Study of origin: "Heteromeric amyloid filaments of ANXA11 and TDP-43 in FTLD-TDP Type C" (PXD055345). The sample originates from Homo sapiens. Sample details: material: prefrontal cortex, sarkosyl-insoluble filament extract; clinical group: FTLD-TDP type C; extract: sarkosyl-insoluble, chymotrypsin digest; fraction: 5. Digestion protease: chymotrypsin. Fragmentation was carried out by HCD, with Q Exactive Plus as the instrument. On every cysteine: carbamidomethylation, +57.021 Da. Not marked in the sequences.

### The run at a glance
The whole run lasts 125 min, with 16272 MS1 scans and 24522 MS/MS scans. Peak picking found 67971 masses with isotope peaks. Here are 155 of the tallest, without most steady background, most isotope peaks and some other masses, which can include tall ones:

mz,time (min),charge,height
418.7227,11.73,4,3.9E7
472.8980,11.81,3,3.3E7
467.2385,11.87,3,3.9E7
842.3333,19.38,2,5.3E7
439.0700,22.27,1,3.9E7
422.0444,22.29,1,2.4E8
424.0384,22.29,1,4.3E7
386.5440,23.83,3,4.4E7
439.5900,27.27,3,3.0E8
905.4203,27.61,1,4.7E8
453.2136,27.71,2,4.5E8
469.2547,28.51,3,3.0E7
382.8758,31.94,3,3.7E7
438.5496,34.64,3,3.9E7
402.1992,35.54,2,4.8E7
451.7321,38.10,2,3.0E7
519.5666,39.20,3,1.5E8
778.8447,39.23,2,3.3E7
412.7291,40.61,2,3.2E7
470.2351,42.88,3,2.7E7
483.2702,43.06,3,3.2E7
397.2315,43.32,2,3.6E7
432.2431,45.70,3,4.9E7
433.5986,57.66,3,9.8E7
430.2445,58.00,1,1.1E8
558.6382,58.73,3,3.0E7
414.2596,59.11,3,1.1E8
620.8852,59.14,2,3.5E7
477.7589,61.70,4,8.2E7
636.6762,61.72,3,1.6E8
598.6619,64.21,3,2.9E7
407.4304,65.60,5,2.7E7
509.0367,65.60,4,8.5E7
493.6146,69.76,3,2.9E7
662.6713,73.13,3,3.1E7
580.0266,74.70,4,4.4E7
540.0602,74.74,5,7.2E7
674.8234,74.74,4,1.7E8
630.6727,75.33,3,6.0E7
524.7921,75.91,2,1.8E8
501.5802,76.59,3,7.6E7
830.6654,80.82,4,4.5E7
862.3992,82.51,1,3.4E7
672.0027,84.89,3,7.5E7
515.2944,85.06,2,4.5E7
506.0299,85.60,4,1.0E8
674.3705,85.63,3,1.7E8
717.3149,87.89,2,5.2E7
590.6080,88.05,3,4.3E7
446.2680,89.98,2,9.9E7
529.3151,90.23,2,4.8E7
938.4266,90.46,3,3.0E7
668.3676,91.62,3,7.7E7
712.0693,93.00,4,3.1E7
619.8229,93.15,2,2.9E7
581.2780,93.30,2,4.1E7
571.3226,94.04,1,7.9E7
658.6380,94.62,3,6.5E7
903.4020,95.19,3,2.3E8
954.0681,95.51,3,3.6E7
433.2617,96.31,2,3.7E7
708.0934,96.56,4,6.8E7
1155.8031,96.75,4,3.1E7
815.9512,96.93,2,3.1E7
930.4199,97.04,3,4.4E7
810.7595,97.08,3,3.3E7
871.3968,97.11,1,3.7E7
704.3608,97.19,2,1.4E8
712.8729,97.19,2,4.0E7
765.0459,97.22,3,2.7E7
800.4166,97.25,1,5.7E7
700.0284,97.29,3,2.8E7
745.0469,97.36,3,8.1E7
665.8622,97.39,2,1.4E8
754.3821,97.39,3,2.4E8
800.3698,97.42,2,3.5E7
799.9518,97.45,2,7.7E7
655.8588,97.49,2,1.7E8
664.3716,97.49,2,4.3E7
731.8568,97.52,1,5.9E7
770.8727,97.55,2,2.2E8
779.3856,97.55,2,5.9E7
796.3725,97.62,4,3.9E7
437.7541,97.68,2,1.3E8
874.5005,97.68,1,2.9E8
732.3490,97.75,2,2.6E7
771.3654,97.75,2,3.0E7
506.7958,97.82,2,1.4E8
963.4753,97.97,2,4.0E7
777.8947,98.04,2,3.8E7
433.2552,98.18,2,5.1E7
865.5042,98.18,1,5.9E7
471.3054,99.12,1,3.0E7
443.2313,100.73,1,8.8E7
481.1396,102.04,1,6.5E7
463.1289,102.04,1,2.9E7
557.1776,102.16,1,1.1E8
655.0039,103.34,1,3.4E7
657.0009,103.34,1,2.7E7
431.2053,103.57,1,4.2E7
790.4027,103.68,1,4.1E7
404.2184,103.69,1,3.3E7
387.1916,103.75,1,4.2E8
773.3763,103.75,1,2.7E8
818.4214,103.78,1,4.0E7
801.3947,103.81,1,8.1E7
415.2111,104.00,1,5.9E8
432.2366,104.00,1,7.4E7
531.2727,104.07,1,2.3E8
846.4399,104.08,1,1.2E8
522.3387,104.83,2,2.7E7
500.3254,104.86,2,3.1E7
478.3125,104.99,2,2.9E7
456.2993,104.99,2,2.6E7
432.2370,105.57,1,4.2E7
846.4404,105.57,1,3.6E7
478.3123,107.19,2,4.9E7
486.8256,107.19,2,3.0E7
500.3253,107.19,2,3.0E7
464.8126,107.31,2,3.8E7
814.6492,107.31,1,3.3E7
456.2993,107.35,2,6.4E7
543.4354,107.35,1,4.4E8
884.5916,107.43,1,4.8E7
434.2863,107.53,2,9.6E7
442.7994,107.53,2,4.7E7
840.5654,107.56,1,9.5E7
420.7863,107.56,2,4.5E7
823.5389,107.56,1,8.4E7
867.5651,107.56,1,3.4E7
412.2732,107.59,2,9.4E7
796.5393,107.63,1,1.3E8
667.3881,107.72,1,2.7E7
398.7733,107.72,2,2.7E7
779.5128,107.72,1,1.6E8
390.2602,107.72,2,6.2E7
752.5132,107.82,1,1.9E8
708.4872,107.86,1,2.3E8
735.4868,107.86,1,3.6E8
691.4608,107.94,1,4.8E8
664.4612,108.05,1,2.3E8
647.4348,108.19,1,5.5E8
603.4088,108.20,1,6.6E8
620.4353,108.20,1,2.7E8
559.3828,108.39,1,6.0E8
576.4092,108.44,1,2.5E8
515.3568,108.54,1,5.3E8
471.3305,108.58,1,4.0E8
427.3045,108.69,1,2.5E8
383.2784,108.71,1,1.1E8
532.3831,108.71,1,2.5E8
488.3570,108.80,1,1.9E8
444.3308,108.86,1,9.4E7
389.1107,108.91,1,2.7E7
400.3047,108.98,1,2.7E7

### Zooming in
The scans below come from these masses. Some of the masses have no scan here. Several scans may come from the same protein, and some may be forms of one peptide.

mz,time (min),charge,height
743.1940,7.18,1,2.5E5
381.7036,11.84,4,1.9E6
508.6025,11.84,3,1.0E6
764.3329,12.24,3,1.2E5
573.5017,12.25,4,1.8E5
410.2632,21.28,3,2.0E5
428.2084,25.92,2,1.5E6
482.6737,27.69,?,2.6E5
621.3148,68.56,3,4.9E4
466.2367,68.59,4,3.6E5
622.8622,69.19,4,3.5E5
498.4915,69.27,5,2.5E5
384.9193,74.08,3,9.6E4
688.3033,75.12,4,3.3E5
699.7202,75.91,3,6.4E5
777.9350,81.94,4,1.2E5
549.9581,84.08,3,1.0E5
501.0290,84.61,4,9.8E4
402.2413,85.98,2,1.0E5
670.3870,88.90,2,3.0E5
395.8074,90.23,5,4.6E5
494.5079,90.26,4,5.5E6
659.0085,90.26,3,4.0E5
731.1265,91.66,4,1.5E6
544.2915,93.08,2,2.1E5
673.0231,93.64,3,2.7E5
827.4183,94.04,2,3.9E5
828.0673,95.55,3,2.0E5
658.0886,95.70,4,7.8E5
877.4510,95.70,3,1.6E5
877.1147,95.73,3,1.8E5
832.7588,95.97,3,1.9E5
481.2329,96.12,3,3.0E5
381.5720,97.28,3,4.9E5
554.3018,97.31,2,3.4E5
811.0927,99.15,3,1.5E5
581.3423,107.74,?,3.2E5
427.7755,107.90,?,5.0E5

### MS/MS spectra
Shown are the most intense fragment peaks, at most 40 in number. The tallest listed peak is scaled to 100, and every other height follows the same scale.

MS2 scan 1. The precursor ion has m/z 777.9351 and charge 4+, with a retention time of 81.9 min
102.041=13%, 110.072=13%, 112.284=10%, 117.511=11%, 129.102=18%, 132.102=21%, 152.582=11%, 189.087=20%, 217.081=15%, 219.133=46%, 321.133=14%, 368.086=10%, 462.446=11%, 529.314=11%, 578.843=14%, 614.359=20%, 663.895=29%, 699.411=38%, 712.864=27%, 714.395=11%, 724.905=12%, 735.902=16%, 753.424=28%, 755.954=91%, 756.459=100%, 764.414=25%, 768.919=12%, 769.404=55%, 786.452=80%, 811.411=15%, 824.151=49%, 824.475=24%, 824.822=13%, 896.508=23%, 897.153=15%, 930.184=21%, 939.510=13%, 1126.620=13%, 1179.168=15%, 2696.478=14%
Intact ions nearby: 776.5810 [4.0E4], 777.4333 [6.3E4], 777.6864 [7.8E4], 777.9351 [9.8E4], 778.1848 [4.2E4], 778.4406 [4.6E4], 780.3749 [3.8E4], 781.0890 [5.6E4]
Top candidate: GGKRTSDKVKVAVAIPNRPPDAVLTDTTSL at M+2
Reliability: highly likely, 90%
Labelled peaks:
- b15++ isotope, 756.459
- b15++, 755.954
- b23+++, 786.452
- b24+++, 824.151
- y2+, 219.133
- b14++, 699.411
- b13++, 663.895
- b22+++, 753.424
- y1+, 132.102
- int TS, 189.087
- b12++, 614.359
- b23++, 1179.168
- int TD, 217.081
- b11++, 578.843
- b10++, 529.314

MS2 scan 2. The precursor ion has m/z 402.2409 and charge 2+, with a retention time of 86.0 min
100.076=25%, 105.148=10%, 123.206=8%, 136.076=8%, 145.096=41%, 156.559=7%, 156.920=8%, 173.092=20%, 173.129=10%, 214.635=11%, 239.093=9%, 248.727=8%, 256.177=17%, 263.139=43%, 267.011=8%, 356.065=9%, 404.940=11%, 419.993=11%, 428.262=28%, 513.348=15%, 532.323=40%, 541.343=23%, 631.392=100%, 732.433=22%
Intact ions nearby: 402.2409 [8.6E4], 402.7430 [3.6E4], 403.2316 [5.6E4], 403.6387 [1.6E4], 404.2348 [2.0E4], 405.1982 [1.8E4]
Top candidate: ATVRLPF
Reliability: highly likely, 95%
Labelled peaks:
- y5+, 631.392
- y2+, 263.139
- a2+, 145.096
- y4+, 532.323
- b4+, 428.262
- b5+, 541.343
- y6+, 732.433
- b2+, 173.092
- int VR, 256.177
- a5+, 513.348
- b4++, 214.635

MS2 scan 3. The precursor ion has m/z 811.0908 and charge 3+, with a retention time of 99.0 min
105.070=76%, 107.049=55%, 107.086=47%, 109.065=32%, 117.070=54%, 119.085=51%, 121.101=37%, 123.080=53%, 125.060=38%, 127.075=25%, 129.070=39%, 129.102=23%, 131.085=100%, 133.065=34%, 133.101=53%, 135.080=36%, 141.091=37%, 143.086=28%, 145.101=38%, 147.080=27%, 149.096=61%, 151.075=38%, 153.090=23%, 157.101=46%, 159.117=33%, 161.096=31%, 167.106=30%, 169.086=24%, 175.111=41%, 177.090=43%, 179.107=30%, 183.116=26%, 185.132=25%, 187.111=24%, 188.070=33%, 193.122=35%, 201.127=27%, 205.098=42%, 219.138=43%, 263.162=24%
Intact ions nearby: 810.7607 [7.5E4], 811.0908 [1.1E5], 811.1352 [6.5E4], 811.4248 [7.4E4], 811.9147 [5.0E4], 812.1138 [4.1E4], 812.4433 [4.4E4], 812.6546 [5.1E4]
Top candidate: no peptide assigned

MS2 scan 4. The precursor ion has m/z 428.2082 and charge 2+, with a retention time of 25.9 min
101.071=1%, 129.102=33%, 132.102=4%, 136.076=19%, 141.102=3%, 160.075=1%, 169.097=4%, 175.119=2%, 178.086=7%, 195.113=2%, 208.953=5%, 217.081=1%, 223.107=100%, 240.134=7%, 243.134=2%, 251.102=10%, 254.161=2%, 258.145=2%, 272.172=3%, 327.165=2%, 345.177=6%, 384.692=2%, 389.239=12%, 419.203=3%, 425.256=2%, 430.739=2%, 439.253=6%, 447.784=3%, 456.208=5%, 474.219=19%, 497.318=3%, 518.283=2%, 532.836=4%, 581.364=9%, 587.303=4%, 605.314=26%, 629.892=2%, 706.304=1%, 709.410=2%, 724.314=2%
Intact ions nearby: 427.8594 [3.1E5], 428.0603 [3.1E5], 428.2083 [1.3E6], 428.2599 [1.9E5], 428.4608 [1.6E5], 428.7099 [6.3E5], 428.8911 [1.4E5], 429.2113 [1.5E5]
Top candidate: SYSEKEL
Reliability: almost certain, 99%
Labelled peaks:
- a2+, 223.107
- y5+, 605.314
- imm(Y), 136.076
- int SEKE, 474.219
- y3+, 389.239
- b2+, 251.102
- int EK-H2O, 240.134
- int SEK, 345.177
- y1+, 132.102
- y5-H2O+, 587.303
- precursor-H2O++, 419.203
- y4+, 518.283
- y2-H2O+, 243.134
- int EK, 258.145
- int SEK-H2O, 327.165
- b6+, 724.314
- y6++, 384.692
- int SE, 217.081
- b6-H2O+, 706.304

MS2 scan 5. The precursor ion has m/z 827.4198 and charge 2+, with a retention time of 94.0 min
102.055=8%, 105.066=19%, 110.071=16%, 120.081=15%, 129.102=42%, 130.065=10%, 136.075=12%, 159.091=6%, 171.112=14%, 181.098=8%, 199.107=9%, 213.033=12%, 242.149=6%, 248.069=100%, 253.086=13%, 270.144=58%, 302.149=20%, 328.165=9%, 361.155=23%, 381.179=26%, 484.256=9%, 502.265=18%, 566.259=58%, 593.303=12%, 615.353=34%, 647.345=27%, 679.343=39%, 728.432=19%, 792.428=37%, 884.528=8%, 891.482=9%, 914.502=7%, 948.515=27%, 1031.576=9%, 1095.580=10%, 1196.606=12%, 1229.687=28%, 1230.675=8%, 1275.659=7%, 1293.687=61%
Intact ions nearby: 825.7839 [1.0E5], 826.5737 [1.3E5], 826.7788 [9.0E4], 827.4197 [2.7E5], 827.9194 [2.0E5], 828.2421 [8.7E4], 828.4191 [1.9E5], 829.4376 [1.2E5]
Top candidate: SCLPTFGVIIGQKSM[+15.9949]
Reliability: almost certain, 99%
Labelled peaks:
- b2+, 248.069
- y12+, 1293.687
- y5+, 566.259
- y6+, 679.343
- y7+, 792.428
- int PTFGVI, 615.353
- y12-CH4SO+, 1229.687
- y12++, 647.345
- y9+, 948.515
- y3+, 381.179
- b3+, 361.155
- y7-CH4SO+, 728.432
- int PTFGV, 502.265
- imm(F), 120.081
- int IG, 171.112
- y2+, 253.086
- y10+, 1095.580
- int PT, 199.107
- int PT-H2O, 181.098
- y1-CH4SO+, 102.055

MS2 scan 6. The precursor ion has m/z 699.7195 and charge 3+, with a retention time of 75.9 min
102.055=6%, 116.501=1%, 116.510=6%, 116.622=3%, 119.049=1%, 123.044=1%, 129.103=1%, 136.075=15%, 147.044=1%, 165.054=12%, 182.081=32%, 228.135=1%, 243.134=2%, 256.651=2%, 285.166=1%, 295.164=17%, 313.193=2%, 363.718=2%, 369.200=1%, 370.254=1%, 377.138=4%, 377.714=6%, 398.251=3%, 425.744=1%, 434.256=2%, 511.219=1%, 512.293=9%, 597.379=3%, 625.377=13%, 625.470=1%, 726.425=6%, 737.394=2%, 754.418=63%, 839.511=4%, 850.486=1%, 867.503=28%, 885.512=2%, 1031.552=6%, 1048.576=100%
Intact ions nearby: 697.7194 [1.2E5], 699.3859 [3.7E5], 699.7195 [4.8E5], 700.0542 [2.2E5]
Top candidate: ELAVGQRIRRGSIGVWHY
Reliability: less likely, 35%
Runners-up: something unlisted [more likely than not, 65%]
Labelled peaks:
- b7+, 754.418
- y1+, 182.081
- b8+, 867.503
- imm(Y), 136.075
- a7+, 726.425
- b7++, 377.714
- a1+, 102.055
- a8+, 839.511
- int QRI, 398.251
- b7-NH3+, 737.394
- b8++, 434.256
- b2+, 243.134
- int QR, 285.166
- b7-NH3++, 369.200
- b8-NH3++, 425.744
- int AVG, 228.135

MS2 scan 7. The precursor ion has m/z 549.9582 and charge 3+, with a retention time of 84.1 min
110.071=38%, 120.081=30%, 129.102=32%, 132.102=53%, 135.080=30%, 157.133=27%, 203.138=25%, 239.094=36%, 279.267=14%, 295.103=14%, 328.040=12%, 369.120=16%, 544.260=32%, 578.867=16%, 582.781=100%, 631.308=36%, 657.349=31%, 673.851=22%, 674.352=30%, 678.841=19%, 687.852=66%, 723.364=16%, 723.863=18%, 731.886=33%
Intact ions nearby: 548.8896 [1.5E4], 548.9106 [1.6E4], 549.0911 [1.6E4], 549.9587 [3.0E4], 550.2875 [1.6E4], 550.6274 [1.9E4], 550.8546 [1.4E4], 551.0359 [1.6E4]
Top candidate: RAANMIPAHDSPLAAL
Reliability: highly likely, 90%
Labelled peaks:
- b11++, 582.781
- b13++, 687.852
- y1+, 132.102
- imm(H), 110.071
- b12++, 631.308
- b5+, 544.260
- b6+, 657.349
- y2+, 203.138
- b13-H2O++, 678.841
- b14++ isotope, 723.863
- b14++, 723.364

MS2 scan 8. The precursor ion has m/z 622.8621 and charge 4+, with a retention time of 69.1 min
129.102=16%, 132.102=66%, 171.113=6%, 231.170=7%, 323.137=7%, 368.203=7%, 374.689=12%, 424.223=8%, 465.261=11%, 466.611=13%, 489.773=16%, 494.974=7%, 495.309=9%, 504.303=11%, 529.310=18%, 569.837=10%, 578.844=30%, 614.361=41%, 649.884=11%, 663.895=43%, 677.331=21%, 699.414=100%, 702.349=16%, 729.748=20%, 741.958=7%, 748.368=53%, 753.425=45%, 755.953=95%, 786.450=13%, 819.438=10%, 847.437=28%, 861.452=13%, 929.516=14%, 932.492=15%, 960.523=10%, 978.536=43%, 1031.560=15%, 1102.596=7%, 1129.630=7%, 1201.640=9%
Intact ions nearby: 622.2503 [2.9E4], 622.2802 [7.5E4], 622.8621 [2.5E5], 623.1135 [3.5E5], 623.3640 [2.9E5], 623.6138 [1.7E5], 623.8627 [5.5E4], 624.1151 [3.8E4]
Top candidate: GGKRTSDKVKVAVAIPNRPPDAVL
Reliability: highly likely, 90%
Labelled peaks:
- b14++, 699.414
- b15++, 755.953
- y1+, 132.102
- b22+++, 753.425
- b13++, 663.895
- y9+, 978.536
- b12++, 614.361
- b11++, 578.844
- int PNRPPD, 677.331
- b21+++, 729.748
- b10++, 529.310
- y9++, 489.773
- b7+, 702.349
- b9+, 929.516
- b23+++, 786.450
- b14+++, 466.611
- b15+++, 504.303
- b9++, 465.261
- y9-H2O+, 960.523
- b11-H2O++, 569.837
- y2+, 231.170
- int PNR, 368.203
- b22++, 1129.630
- int VA, 171.113

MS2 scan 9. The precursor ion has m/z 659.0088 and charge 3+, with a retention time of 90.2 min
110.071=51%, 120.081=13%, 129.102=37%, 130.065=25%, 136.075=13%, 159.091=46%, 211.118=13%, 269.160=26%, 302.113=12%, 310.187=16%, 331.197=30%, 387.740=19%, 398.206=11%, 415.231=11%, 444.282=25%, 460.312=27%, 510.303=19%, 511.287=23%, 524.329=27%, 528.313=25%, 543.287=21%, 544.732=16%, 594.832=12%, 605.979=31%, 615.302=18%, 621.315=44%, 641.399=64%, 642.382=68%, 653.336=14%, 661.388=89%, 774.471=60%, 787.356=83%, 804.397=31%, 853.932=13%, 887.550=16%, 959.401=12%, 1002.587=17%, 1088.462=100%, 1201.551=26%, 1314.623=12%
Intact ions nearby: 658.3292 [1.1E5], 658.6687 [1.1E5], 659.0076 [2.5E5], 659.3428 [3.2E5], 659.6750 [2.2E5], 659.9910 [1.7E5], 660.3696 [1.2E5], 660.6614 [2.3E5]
Top candidate: ARISDEDWDIIHRVHL
Reliability: almost certain, 99%
Labelled peaks:
- b9+, 1088.462
- y5+, 661.388
- b7+, 787.356
- y6+, 774.471
- imm(H), 110.071
- imm(W), 159.091
- b13++, 804.397
- y5++, 331.197
- y4+, 524.329
- b10+, 1201.551
- y2+, 269.160
- y7++, 444.282
- b5+, 543.287
- y6++, 387.740
- y8+, 1002.587
- b9++, 544.732
- y7+, 887.550
- precursor-NH3+++, 653.336
- b14++, 853.932
- b2-NH3+, 211.118
- y9++, 594.832
- b11+, 1314.623
- int DW, 302.113

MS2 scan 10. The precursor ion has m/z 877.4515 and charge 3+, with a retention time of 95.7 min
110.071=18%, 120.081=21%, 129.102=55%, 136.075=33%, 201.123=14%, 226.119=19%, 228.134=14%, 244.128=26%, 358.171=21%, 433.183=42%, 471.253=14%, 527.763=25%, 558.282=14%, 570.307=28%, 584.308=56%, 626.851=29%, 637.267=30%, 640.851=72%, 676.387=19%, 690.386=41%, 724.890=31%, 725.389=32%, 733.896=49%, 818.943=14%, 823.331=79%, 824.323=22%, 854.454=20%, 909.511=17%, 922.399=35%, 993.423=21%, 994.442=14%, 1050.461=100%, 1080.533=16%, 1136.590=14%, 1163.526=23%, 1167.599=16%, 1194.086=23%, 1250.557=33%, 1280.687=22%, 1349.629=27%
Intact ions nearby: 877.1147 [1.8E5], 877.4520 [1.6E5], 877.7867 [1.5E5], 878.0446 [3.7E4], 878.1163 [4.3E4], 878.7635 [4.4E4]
Top candidate: DKNISPRENILVSLGAVGEGFHNY at M+1
Reliability: almost certain, 99%
Labelled peaks:
- y10+, 1050.461
- y7+, 823.331
- b11++, 640.851
- b10++, 584.308
- b13++, 733.896
- y3+, 433.183
- b12++, 690.386
- y8+, 922.399
- imm(Y), 136.075
- y12+, 1250.557
- b13-NH3++, 725.389
- b13-H2O++, 724.890
- y5+, 637.267
- y13+, 1349.629
- b2+, 244.128
- b9++, 527.763
- y11+, 1163.526
- b11+, 1280.687
- imm(F), 120.081
- y9+, 993.423
- b3+, 358.171
- b16++, 854.454
- b2-H2O+, 226.119
- imm(H), 110.071
- b10+, 1167.599
- int IS, 201.123
- int NI, 228.134
- b15++, 818.943
- y21++, 1136.590
- b5+, 558.282
- b4+, 471.253

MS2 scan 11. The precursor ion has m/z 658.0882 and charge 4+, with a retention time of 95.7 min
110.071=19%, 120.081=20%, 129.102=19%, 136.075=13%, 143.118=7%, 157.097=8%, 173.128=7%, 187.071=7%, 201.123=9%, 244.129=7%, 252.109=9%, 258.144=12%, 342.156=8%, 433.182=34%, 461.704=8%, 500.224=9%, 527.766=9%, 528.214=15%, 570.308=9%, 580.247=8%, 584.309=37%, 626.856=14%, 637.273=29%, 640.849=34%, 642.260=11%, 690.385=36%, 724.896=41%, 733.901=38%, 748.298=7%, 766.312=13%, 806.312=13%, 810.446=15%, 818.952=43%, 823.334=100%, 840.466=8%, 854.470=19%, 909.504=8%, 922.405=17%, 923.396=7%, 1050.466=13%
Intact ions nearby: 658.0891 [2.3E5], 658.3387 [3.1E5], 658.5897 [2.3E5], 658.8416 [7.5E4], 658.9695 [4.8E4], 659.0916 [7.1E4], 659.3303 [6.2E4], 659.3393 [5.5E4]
Top candidate: DKNISPRENILVSLGAVGEGFHNY
Reliability: almost certain, 99%
Labelled peaks:
- y7+, 823.334
- b15++, 818.952
- b13-H2O++, 724.896
- b13++, 733.901
- b10++, 584.309
- b12++, 690.385
- y3+, 433.182
- b11++, 640.849
- y5+, 637.273
- imm(F), 120.081
- b16++, 854.470
- imm(H), 110.071
- int VG-CO, 129.102
- y8+, 922.405
- b15-NH3++, 810.446
- y6+, 766.312
- imm(Y), 136.075
- y7-NH3+, 806.312
- y10+, 1050.466
- int SLG, 258.144
- int HN, 252.109
- b9++, 527.766
- int IS, 201.123
- int VG, 157.097
- int GFH, 342.156
- y8++, 461.704
- y4+, 580.247
- int GE, 187.071
- int IS-CO, 173.128
- y6-H2O+, 748.298
- b2+, 244.129

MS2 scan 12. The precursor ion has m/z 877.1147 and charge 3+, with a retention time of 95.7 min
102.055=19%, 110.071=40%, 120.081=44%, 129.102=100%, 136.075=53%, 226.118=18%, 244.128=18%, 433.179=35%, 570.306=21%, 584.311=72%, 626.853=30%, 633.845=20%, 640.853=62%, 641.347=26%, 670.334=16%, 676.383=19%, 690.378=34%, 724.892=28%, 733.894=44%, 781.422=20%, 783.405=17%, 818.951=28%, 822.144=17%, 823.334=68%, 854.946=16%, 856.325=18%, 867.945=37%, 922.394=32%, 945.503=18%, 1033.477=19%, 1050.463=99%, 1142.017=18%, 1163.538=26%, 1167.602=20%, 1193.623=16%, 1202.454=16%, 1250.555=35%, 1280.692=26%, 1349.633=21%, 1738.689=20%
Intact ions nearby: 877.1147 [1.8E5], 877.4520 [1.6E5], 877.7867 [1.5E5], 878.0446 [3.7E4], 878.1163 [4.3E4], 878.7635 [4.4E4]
Same neutral mass as scan 11, in a different charge state and at about the same time. Recurring here: scan 11's b11++, b12++, b13++, b15++, y3+, y7+, y8+ and y10+.
Top candidate: DKNISPRENILVSLGAVGEGFHNY
Reliability: highly likely, 90%
Labelled peaks:
- y10+, 1050.463
- b10++, 584.311
- y7+, 823.334
- b11++, 640.853
- imm(Y), 136.075
- b13++, 733.894
- imm(F), 120.081
- imm(H), 110.071
- y3+, 433.179
- b12++, 690.378
- y8+, 922.394
- b15++, 818.951
- b13-H2O++, 724.892
- y11+, 1163.538
- b11+, 1280.692
- y13+, 1349.633
- b10+, 1167.602
- imm(E), 102.055
- b2-H2O+, 226.118
- b2+, 244.128
- y22++, 1193.623

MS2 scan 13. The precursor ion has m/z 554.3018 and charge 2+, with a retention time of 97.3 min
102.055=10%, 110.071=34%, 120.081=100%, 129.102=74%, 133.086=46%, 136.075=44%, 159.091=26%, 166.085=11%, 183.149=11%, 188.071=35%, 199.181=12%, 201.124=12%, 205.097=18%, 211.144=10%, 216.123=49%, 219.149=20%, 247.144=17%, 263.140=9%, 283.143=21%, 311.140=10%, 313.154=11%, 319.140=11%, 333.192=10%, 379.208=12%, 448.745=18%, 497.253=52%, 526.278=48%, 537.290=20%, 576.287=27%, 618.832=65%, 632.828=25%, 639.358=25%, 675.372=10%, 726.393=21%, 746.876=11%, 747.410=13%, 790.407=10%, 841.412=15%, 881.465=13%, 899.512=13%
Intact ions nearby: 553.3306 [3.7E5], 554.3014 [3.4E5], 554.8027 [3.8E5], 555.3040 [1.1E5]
Top candidate: unidentified

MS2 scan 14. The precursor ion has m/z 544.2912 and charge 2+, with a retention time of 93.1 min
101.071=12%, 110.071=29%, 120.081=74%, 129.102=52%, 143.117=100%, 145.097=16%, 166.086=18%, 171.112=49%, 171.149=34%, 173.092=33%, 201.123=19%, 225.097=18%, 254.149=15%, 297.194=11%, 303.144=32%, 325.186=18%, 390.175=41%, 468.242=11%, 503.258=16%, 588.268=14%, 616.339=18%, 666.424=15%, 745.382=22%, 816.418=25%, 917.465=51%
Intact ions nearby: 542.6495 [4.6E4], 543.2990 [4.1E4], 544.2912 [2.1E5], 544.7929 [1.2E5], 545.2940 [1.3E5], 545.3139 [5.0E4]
Top candidate: AVTAELLSHF
Reliability: almost certain, 99%
Labelled peaks:
- a2+, 143.117
- imm(F), 120.081
- y8+, 917.465
- b2+, 171.112
- y3+, 390.175
- int TA, 173.092
- y2+, 303.144
- imm(H), 110.071
- y7+, 816.418
- y6+, 745.382
- int VT, 201.123
- y5+, 616.339
- y1+, 166.086
- b4-H2O+, 325.186
- int SH, 225.097
- y4+, 503.258
- int TA-CO, 145.097
- b3-H2O+, 254.149

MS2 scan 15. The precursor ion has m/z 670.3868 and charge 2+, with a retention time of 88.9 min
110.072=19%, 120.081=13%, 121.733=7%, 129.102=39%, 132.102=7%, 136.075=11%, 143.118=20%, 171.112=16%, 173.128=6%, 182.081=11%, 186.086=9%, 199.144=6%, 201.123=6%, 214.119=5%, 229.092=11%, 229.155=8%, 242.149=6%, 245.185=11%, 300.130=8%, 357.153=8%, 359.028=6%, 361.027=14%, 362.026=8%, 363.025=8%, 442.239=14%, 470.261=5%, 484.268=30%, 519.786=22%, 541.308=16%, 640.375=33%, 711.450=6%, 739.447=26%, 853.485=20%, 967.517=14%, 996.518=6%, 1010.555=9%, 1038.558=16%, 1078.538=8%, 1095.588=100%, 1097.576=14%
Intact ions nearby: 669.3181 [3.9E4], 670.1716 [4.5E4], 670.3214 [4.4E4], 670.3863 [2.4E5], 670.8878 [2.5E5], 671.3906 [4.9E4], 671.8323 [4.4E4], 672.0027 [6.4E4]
Top candidate: GRIDVVVNNAGIL
Reliability: almost certain, 99%
Labelled peaks:
- b11+, 1095.588
- b6+, 640.375
- b9++, 484.268
- b7+, 739.447
- b10++, 519.786
- b8+, 853.485
- int GI-CO, 143.118
- b5+, 541.308
- int GI, 171.112
- b10+, 1038.558
- b4+, 442.239
- y2+, 245.185
- int NN, 229.092
- int NA, 186.086
- int NNAG, 357.153
- int NNA, 300.130
- y1+, 132.102
- a7+, 711.450
- int AGI, 242.149
- int VV, 199.144
- int VN, 214.119
- y5-NH3+, 470.261

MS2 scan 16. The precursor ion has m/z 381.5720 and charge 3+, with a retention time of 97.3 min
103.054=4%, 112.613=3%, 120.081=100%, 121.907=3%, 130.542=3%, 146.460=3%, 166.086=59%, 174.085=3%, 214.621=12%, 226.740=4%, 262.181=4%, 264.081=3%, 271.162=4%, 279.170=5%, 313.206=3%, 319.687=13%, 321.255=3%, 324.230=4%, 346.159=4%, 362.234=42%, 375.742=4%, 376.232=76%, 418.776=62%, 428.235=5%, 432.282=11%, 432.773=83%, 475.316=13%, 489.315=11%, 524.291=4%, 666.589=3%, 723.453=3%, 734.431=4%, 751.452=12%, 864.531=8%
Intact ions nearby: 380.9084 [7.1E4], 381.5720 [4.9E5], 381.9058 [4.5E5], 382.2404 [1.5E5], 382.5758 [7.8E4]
Top candidate: RRDLPLLLF
Reliability: almost certain, 99%
Labelled peaks:
- imm(F), 120.081
- b7++, 432.773
- b6++, 376.232
- y1+, 166.086
- b5++, 319.687
- b6+, 751.452
- b3++, 214.621
- b8++, 489.315
- b7+, 864.531
- y2+, 279.170
- b3+, 428.235
- b4++, 271.162
- b4-NH3+, 524.291
- b6-NH3+, 734.431
- b2+, 313.206

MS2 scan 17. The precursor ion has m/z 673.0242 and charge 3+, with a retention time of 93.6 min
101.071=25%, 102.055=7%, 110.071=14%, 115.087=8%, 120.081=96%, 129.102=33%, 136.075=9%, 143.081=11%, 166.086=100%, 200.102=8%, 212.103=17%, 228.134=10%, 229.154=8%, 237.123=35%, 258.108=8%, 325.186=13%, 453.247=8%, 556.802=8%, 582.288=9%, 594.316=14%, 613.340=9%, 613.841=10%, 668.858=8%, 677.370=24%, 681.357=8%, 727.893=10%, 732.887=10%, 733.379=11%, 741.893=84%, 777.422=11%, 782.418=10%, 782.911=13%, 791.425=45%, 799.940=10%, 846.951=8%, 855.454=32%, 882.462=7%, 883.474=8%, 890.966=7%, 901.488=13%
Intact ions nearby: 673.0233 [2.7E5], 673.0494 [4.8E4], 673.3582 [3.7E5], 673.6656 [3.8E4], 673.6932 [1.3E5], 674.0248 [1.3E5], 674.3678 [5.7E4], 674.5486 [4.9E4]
Top candidate: KSDLDKTLPNIQEVQAAF
Reliability: almost certain, 99%
Labelled peaks:
- y1+, 166.086
- imm(F), 120.081
- b13++, 741.893
- b14++, 791.425
- y2+, 237.123
- b15++, 855.454
- imm(Q), 101.071
- b12++, 677.370
- int PN, 212.103
- b14-NH3++, 782.911
- b8+, 901.488
- int LPN, 325.186
- b13-NH3++, 733.379
- int AA, 143.081
- b14-H2O++, 782.418
- int NI, 228.134
- b11++ isotope, 613.841
- b13-H2O++, 732.887
- b11++, 613.340
- int PNIQE, 582.288
- b10++, 556.802
- int AA-CO, 115.087
- int QA, 200.102
- int QE, 258.108
- b15-NH3++, 846.951
- int PNIQ, 453.247
- b12-NH3++, 668.858
- int PNIQEV, 681.357
- b16++, 890.966
- b16-NH3++, 882.462
- imm(E), 102.055

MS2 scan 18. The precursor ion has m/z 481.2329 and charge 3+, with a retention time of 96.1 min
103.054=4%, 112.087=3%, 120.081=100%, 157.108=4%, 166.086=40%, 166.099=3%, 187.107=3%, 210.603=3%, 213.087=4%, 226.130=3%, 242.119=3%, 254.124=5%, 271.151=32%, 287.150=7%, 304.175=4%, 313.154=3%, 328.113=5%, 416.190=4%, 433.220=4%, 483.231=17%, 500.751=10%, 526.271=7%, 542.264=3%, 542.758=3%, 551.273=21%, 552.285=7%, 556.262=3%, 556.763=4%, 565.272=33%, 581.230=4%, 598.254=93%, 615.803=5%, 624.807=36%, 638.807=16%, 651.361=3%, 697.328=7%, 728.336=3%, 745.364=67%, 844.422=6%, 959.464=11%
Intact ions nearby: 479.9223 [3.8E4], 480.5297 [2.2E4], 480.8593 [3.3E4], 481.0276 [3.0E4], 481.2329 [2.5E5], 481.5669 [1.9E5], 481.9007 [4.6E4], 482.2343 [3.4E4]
Top candidate: RNPDDVFREFF
Reliability: almost certain, 99%
Labelled peaks:
- imm(F), 120.081
- b5+, 598.254
- y5+, 745.364
- y1+, 166.086
- b9++, 565.272
- b2+, 271.151
- b4+, 483.231
- b10++, 638.807
- y7+, 959.464
- b8++, 500.751
- b6+, 697.328
- b2-NH3+, 254.124
- int PDD, 328.113
- int FR, 304.175
- b9-NH3++, 556.763
- int FRE, 433.220
- int PD, 213.087
- b5-NH3+, 581.230
- imm(R-NH3), 112.087
- y5-NH3+, 728.336
- y2+, 313.154
- b9-H2O++, 556.262
- b4++, 242.119

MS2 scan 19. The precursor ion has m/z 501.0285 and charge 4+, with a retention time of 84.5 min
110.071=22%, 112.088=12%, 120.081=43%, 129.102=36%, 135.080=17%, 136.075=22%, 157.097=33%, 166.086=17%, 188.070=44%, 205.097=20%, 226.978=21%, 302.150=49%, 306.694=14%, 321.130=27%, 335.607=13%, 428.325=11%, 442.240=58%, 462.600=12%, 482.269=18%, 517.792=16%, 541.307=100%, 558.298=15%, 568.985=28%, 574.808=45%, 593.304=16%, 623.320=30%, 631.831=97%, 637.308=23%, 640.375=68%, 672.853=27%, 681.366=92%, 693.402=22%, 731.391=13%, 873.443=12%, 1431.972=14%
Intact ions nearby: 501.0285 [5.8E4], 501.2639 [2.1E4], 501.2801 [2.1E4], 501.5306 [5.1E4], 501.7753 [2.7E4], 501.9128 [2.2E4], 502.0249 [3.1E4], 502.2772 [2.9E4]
Compared with scan 15, this peptide measures about 661.33 Da heavier. Recurring here: scan 15's b4+, b5+ and b6+.
Top candidate: GRIDVVVNNAGILRDRSF
Reliability: highly likely, 90%
Labelled peaks:
- b5+, 541.307
- y11++, 631.831
- y12++, 681.366
- b6+, 640.375
- b4+, 442.240
- y10++, 574.808
- imm(F), 120.081
- y11-NH3++, 623.320
- y12-NH3++, 672.853
- y8++, 482.269
- y1+, 166.086
- y9++, 517.792
- imm(R-NH3), 112.088

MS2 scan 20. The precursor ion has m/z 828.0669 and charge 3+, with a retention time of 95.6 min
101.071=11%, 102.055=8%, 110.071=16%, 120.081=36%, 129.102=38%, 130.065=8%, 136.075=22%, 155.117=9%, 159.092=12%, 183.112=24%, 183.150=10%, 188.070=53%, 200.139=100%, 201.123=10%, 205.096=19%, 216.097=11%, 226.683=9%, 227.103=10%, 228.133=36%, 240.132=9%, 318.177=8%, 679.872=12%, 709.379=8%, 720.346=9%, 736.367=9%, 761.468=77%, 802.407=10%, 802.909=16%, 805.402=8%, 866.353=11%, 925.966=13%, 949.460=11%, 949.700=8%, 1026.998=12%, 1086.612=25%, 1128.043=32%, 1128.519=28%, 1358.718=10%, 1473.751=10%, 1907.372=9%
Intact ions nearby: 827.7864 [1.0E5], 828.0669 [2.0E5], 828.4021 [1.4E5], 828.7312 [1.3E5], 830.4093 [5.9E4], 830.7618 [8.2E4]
Top candidate: NLSDSDFVMDGSQPLDPRKTIF
Reliability: highly likely, 90%
Labelled peaks:
- a2+, 200.139
- y6+, 761.468
- b2+, 228.133
- imm(F), 120.081
- y20++, 1128.043
- y9+, 1086.612
- int LS-H2O, 183.112
- y14++, 802.909
- y16++, 925.966
- y18++, 1026.998
- y12++, 679.872
- imm(Q), 101.071
- int SQ, 216.097
- y12+, 1358.718
- int LS, 201.123
- y13+, 1473.751

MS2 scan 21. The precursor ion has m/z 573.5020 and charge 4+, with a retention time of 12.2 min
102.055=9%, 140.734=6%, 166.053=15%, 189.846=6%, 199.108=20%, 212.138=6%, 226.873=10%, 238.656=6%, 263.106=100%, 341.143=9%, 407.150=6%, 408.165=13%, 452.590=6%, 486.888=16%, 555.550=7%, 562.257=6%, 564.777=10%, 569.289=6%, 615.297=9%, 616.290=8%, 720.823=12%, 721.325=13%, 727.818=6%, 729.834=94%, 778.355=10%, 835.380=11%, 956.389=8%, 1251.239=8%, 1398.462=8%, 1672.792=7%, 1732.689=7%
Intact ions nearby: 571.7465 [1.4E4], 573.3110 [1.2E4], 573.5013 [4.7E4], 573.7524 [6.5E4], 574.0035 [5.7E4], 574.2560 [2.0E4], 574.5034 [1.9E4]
Top candidate: SQDNRKKEQDGGDPNEETPM[+15.9949]
Reliability: highly likely, 90%
Labelled peaks:
- y2+, 263.106
- b13++, 729.834
- y2-CH4SO+, 199.108
- b13+++, 486.888
- y1+, 166.053
- b13-NH3++, 721.325
- b13-H2O++, 720.823
- b15++, 835.380
- b14++, 778.355
- b10++, 615.297
- imm(E), 102.055
- int PNE, 341.143
- y16+++, 616.290

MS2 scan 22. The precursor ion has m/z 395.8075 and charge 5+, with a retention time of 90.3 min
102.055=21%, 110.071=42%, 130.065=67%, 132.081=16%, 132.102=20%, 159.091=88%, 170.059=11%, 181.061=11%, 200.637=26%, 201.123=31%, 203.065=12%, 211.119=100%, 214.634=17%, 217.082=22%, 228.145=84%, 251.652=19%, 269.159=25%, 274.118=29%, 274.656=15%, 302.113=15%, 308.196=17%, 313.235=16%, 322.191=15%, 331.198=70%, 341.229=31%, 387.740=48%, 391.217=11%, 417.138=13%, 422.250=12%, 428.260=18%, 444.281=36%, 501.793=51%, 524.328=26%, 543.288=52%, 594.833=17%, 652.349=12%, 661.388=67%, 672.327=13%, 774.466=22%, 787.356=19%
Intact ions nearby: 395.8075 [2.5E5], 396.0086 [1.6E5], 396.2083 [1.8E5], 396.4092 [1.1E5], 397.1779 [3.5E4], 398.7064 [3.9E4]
Same neutral mass as scan 9, at another charge and at about the same time. Shared peaks include that scan's y2+, y4+, y5+, y5++, y6+, y6++, y7++ and y9++.
Top candidate: ARISDEDWDIIHRVHL
Reliability: almost certain, 99%
Labelled peaks:
- b2-NH3+, 211.119
- imm(W), 159.091
- b2+, 228.145
- y5++, 331.198
- y5+, 661.388
- b5+, 543.288
- y8++, 501.793
- y6++, 387.740
- imm(H), 110.071
- y7++, 444.281
- int IS, 201.123
- b3+, 341.229
- int DW-CO, 274.118
- y4+, 524.328
- y2+, 269.159
- y6+, 774.466
- imm(E), 102.055
- y1+, 132.102
- b7+, 787.356
- b4+, 428.260
- y9++, 594.833
- b4++, 214.634
- a3+, 313.235
- int DW, 302.113
- b6+, 672.327
- int DWD, 417.138
- int SD, 203.065
- y10++, 652.349

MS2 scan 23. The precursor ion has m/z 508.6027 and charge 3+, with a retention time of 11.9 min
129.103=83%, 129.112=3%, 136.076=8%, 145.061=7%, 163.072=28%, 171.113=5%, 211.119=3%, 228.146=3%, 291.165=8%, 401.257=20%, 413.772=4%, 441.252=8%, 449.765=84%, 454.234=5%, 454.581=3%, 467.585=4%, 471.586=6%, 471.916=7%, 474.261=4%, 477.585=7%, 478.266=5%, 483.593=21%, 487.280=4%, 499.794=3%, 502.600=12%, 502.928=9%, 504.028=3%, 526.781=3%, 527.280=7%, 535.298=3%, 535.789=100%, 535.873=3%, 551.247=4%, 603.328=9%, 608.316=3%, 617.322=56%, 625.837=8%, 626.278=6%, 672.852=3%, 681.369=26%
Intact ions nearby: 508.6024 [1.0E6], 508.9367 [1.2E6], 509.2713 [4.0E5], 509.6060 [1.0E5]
Top candidate: ARIKRTGDGN[+0.9840]YKSG
Reliability: highly likely, 90%
Labelled peaks:
- b10++, 535.789
- b8++, 449.765
- b11++, 617.322
- y2+, 163.072
- b12++, 681.369
- precursor-H2O+++, 502.600
- precursor-NH3+++, 502.928
- imm(Y), 136.076
- y3+, 291.165
- b8-NH3++, 441.252
- b10-NH3++, 527.280
- y2-H2O+, 145.061
- y6+, 626.278
- y4+, 454.234
- y5-H2O+, 551.247
- b2-NH3+, 211.119
- b10-H2O++, 526.781
- b11-H2O++, 608.316
- imm(R), 129.112
- b12-NH3++, 672.852
- b2+, 228.146

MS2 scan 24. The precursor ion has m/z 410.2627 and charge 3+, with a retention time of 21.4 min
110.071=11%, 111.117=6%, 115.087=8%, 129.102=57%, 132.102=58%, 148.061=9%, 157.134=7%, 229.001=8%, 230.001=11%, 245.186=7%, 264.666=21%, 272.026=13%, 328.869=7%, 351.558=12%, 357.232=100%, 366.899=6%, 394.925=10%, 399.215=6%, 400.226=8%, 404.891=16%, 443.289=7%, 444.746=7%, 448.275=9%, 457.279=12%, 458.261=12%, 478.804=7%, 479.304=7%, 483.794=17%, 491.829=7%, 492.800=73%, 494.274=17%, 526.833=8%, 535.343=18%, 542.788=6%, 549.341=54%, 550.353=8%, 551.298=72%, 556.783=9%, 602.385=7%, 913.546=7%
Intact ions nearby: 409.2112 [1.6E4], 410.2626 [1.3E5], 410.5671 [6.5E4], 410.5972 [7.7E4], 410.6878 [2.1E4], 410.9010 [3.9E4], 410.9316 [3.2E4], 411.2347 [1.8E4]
Top candidate: DRKKVSKAAIL
Reliability: almost certain, 99%
Labelled peaks:
- b9++, 492.800
- y1+, 132.102
- b10++, 549.341
- b4++, 264.666
- b9-H2O++, 483.794
- b8++, 457.279
- b8-H2O++, 448.275
- b3+, 400.226
- b8+, 913.546
- y6+, 602.385
- y2+, 245.186

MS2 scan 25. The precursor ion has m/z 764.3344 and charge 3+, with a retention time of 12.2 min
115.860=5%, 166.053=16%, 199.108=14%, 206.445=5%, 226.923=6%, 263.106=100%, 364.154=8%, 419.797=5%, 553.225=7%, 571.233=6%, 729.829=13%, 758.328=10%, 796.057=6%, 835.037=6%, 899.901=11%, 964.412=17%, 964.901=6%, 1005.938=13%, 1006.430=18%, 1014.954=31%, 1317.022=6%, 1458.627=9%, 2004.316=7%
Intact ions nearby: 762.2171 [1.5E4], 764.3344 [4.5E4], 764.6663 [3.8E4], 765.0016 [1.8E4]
Same neutral mass as scan 21, in a different charge state and at about the same time. Shared peaks include scan 21's b13++, y1+ and y2+.
Top candidate: SQDNRKKEQDGGDPNEETPM[+15.9949]
Reliability: highly likely, 90%
Labelled peaks:
- y2+, 263.106
- b18++, 1014.954
- b18-NH3++, 1006.430
- y1+, 166.053
- y2-CH4SO+, 199.108
- b13++, 729.829
- b18-H2O++, 1005.938
- b16++, 899.901
- precursor-H2O+++, 758.328
- y3+, 364.154
- int PNEET, 571.233

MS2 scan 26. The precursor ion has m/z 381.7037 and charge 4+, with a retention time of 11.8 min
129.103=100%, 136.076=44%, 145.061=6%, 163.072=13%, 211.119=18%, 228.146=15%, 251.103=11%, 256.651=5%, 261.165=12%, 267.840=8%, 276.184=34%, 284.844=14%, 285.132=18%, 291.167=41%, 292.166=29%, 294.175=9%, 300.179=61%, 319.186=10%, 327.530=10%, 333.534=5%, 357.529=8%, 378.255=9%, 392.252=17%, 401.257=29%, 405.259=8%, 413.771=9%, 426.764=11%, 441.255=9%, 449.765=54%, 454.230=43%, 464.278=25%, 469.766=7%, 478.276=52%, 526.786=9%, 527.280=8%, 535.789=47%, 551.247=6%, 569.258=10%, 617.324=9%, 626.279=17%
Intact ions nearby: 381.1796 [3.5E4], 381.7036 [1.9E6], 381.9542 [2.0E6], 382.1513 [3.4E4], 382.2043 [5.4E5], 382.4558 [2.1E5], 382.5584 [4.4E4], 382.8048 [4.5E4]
Same neutral mass as scan 23, at another charge and at about the same time. The peaks in common include that scan's b2+, b8++, b10++, b11++, y2+, y3+, y4+ and y6+.
Top candidate: ARIKRTGDGN[+0.9840]YKSG
Reliability: almost certain, 99%
Labelled peaks:
- b8+++, 300.179
- b8++, 449.765
- b9++, 478.276
- b10++, 535.789
- imm(Y), 136.076
- y4+, 454.230
- y3+, 291.167
- int YK, 292.166
- b2-NH3+, 211.119
- y5++, 285.132
- b7++, 392.252
- y6+, 626.279
- b2+, 228.146
- y2+, 163.072
- y5+, 569.258
- b9+++, 319.186
- b10-H2O++, 526.786
- b8-NH3++, 441.255
- b11++, 617.324
- b10-NH3++, 527.280
- b10+++, 357.529
- b9-NH3++, 469.766
- y2-H2O+, 145.061
- y5-H2O+, 551.247

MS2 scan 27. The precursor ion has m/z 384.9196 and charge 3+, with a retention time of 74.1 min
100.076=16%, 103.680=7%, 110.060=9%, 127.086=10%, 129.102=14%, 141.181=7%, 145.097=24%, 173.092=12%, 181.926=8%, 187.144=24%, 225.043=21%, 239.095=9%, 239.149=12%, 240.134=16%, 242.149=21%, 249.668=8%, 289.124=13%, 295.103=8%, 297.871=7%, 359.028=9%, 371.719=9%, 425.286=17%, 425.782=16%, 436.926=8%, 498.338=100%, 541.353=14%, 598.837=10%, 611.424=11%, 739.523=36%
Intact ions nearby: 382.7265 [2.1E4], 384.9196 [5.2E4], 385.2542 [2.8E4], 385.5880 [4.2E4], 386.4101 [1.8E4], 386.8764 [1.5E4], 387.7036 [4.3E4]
Top candidate: ATIQKIPRLL
Reliability: almost certain, 98%
Labelled peaks:
- y4+, 498.338
- y6+, 739.523
- a2+, 145.097
- int IQ, 242.149
- y7-NH3++, 425.782
- y9++, 541.353
- b2+, 173.092
- y5+, 611.424

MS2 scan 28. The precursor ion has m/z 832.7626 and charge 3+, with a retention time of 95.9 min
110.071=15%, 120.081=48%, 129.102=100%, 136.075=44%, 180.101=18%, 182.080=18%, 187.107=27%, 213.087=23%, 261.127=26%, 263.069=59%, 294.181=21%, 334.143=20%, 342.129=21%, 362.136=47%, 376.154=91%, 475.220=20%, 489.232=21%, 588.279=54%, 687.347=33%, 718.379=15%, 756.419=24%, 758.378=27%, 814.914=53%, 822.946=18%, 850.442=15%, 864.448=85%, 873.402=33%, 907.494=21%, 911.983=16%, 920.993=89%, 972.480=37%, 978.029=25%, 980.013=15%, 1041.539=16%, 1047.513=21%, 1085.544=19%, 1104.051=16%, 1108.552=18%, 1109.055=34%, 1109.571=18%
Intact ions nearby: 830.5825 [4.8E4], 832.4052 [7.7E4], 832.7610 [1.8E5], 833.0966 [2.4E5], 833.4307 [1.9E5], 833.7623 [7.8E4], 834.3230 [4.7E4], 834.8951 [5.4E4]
Top candidate: KCEAVVADVLDKGSGVVIIM[+15.9949]DVY
Reliability: highly likely, 90%
Labelled peaks:
- int IM[+15.9949]D, 376.154
- b18++, 920.993
- b17++, 864.448
- b5+, 588.279
- b16++, 814.914
- int M[+15.9949]DV, 362.136
- imm(Y), 136.075
- b9+, 972.480
- b21++ isotope, 1109.055
- b8+, 873.402
- b6+, 687.347
- b7+, 758.378
- int IIM[+15.9949]D, 489.232
- int IM[+15.9949]DV, 475.220
- y1+, 182.080
- b21++, 1108.552
- b18-H2O++, 911.983
- y7-H2O+, 850.442

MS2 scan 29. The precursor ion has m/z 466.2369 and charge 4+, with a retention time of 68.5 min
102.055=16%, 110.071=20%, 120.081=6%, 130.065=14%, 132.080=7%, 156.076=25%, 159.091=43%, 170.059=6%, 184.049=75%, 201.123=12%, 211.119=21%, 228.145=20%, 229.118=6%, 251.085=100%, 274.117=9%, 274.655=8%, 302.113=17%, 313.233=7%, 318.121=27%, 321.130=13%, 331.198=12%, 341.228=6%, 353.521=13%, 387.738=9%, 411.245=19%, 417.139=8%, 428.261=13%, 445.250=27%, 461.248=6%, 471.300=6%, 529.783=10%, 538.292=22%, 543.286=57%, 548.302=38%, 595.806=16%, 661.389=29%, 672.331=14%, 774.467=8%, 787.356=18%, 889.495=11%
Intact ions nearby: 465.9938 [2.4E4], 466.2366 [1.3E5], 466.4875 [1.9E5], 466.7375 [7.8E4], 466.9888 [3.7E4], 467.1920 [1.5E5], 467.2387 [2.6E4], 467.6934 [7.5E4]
Relative to scan 22, this peptide measures about 113.08 Da lighter. Recurring here: scan 22's b2+, b3+, b4+, b5+, b6+ and b7+. Moved by the same mass, divided by the ion's charge: scan 22's y2+ to 156.076 (y1+ here), y4+ to 411.245 (y3+ here), y5+ to 548.302 (y4+ here), y5++ to 274.655 (y4++ here), y6+ to 661.389 (y5+ here).
Top candidate: ARISDEDWDIIHRVH
Reliability: almost certain, 99%
Labelled peaks:
- b5+, 543.286
- imm(W), 159.091
- y4+, 548.302
- y5+, 661.389
- y7++, 445.250
- y1+, 156.076
- y8++, 538.292
- b2-NH3+, 211.119
- imm(H), 110.071
- b2+, 228.145
- y3+, 411.245
- b7+, 787.356
- int DW, 302.113
- y9++, 595.806
- imm(E), 102.055
- b6+, 672.331
- b4+, 428.261
- int IS, 201.123
- y5++, 331.198
- y7+, 889.495
- y8-NH3++, 529.783
- y6++, 387.738
- int DW-CO, 274.117
- int DWD, 417.139
- y6+, 774.467
- y4++, 274.655
- a3+, 313.233
- b3+, 341.228
- int DI, 229.118

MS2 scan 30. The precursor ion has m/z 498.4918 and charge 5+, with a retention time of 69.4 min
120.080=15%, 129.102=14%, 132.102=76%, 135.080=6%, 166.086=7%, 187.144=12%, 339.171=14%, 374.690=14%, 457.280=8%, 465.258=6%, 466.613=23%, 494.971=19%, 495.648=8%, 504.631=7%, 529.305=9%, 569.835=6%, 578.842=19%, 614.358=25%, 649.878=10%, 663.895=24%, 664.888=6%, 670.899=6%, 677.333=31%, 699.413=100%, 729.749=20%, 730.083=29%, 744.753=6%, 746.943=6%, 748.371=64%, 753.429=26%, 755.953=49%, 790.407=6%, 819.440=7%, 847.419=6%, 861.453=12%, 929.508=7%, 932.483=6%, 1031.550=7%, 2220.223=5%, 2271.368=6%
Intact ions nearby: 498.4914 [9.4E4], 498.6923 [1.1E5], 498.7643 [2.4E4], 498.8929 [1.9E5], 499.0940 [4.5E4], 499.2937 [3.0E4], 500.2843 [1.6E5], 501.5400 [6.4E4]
Same neutral mass as scan 8, in a different charge state and at about the same time. The peaks in common include scan 8's b12++, b13++, b14++, b14+++, b15++, b21+++, b22+++ and y1+.
Top candidate: GGKRTSDKVKVAVAIPNRPPDAVL
Reliability: highly likely, 90%
Labelled peaks:
- b14++, 699.413
- y1+, 132.102
- b15++, 755.953
- int PNRPPD, 677.333
- b21+++ isotope, 730.083
- b22+++, 753.429
- b12++, 614.358
- b13++, 663.895
- b14+++, 466.613
- b21+++, 729.749
- b11++, 578.842
- b10++, 529.305
- b9+, 929.508
- b9++, 465.258
- b11-H2O++, 569.835
- b15-H2O++, 746.943

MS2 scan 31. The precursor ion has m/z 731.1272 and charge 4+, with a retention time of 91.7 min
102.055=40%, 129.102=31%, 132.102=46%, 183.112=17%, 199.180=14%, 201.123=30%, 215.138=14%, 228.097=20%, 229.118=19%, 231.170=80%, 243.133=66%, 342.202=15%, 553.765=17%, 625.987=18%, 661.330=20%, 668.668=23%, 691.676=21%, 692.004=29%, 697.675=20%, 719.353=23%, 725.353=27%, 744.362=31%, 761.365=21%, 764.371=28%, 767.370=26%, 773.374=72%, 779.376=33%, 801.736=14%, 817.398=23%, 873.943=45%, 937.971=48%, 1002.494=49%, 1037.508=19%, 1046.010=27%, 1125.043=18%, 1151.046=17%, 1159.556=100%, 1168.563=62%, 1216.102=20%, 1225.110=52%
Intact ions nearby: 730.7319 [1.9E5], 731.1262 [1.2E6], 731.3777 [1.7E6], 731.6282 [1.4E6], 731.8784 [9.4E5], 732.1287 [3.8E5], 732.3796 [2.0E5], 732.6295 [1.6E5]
Top candidate: KKICDFENASKPQSIQESTGSIIEVL
Reliability: almost certain, 99%
Labelled peaks:
- b21-H2O++, 1159.556
- y2+, 231.170
- int IE, 243.133
- b21++, 1168.563
- b22++, 1225.110
- b17++, 1002.494
- b16++, 937.971
- y1+, 132.102
- b15++, 873.943
- imm(E), 102.055
- b21+++, 779.376
- b2++, 129.102
- int SI, 201.123
- b18++, 1046.010
- b17+++, 668.668
- b14++, 817.398
- b18+++, 697.675
- b22-H2O++, 1216.102
- b11++, 661.330
- int EV, 229.118
- b20++, 1125.043
- b9++, 553.765
- int SI-H2O, 183.112
- y3-H2O+, 342.202
- int IE-CO, 215.138

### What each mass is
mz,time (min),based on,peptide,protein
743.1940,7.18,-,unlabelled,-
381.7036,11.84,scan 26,ARIKRTGDGN[+0.9840]YKSG,SCD
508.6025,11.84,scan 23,ARIKRTGDGN[+0.9840]YKSG,SCD
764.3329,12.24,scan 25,SQDNRKKEQDGGDPNEETPM[+15.9949],P2RY12
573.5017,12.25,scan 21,SQDNRKKEQDGGDPNEETPM[+15.9949],P2RY12
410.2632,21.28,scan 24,DRKKVSKAAIL,SCD
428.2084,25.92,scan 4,SYSEKEL,HSD17B4
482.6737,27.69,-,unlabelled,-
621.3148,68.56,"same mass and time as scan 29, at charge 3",ARISDEDWDIIHRVH,HSD17B4
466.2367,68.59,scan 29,ARISDEDWDIIHRVH,HSD17B4
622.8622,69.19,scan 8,GGKRTSDKVKVAVAIPNRPPDAVL,HSD17B4
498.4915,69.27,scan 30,GGKRTSDKVKVAVAIPNRPPDAVL,HSD17B4
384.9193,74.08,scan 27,ATIQKIPRLL,WIPI2
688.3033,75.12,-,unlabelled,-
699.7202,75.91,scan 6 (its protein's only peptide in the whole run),ELAVGQRIRRGSIGVWHY (only a guess),"SLC6A17, if the peptide is right (rests on one peptide)"
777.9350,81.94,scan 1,GGKRTSDKVKVAVAIPNRPPDAVLTDTTSL at M+2,HSD17B4
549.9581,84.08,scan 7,RAANMIPAHDSPLAAL,WIPI2
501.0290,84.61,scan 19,GRIDVVVNNAGILRDRSF,HSD17B4
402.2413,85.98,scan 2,ATVRLPF,WIPI2
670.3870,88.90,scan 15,GRIDVVVNNAGIL,HSD17B4
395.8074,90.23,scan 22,ARISDEDWDIIHRVHL,HSD17B4
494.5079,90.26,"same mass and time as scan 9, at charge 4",ARISDEDWDIIHRVHL,HSD17B4
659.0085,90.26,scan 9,ARISDEDWDIIHRVHL,HSD17B4
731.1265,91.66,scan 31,KKICDFENASKPQSIQESTGSIIEVL,HSD17B4
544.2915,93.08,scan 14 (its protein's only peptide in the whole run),AVTAELLSHF,PCYT2 (rests on one peptide)
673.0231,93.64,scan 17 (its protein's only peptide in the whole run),KSDLDKTLPNIQEVQAAF,MTMR10 (rests on one peptide)
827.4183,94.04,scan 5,SCLPTFGVIIGQKSM[+15.9949],HSD17B4
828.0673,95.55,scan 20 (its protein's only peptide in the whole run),NLSDSDFVMDGSQPLDPRKTIF,CPEB3 (or a close relative) (rests on one peptide)
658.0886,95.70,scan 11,DKNISPRENILVSLGAVGEGFHNY,SCD
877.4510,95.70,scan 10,DKNISPRENILVSLGAVGEGFHNY at M+1,SCD
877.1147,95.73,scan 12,DKNISPRENILVSLGAVGEGFHNY,SCD
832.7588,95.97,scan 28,KCEAVVADVLDKGSGVVIIM[+15.9949]DVY,HSD17B4
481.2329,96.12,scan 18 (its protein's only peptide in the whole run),RNPDDVFREFF,DNAJB6 (rests on one peptide)
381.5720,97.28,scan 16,RRDLPLLLF,PHGDH
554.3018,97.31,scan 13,unlabelled,-
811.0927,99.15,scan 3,unlabelled,-
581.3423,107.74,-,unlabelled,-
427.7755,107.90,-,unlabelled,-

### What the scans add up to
- Scans 1, 4, 5, 8, 9, 15, 19, 22, 28, 29, 30 and 31: 10 peptides of Peroxisomal multifunctional enzyme type 2 (HSD17B4, P51659). These scans cover residues 91-124, 274-299, 372-386, 424-453 and 470-499 of its 736 residues.
- Scans 2, 7 and 27: 3 peptides of WD repeat domain phosphoinositide-interacting protein 2 (WIPI2, Q9Y4P8). These scans cover residues 193-208, 321-327 and 337-346 of its 454 residues.
- Scans 10, 11, 12, 23, 24 and 26: 3 peptides of Stearoyl-CoA desaturase (SCD, O00767). These scans cover residues 277-300 and 335-359 of its 359 residues.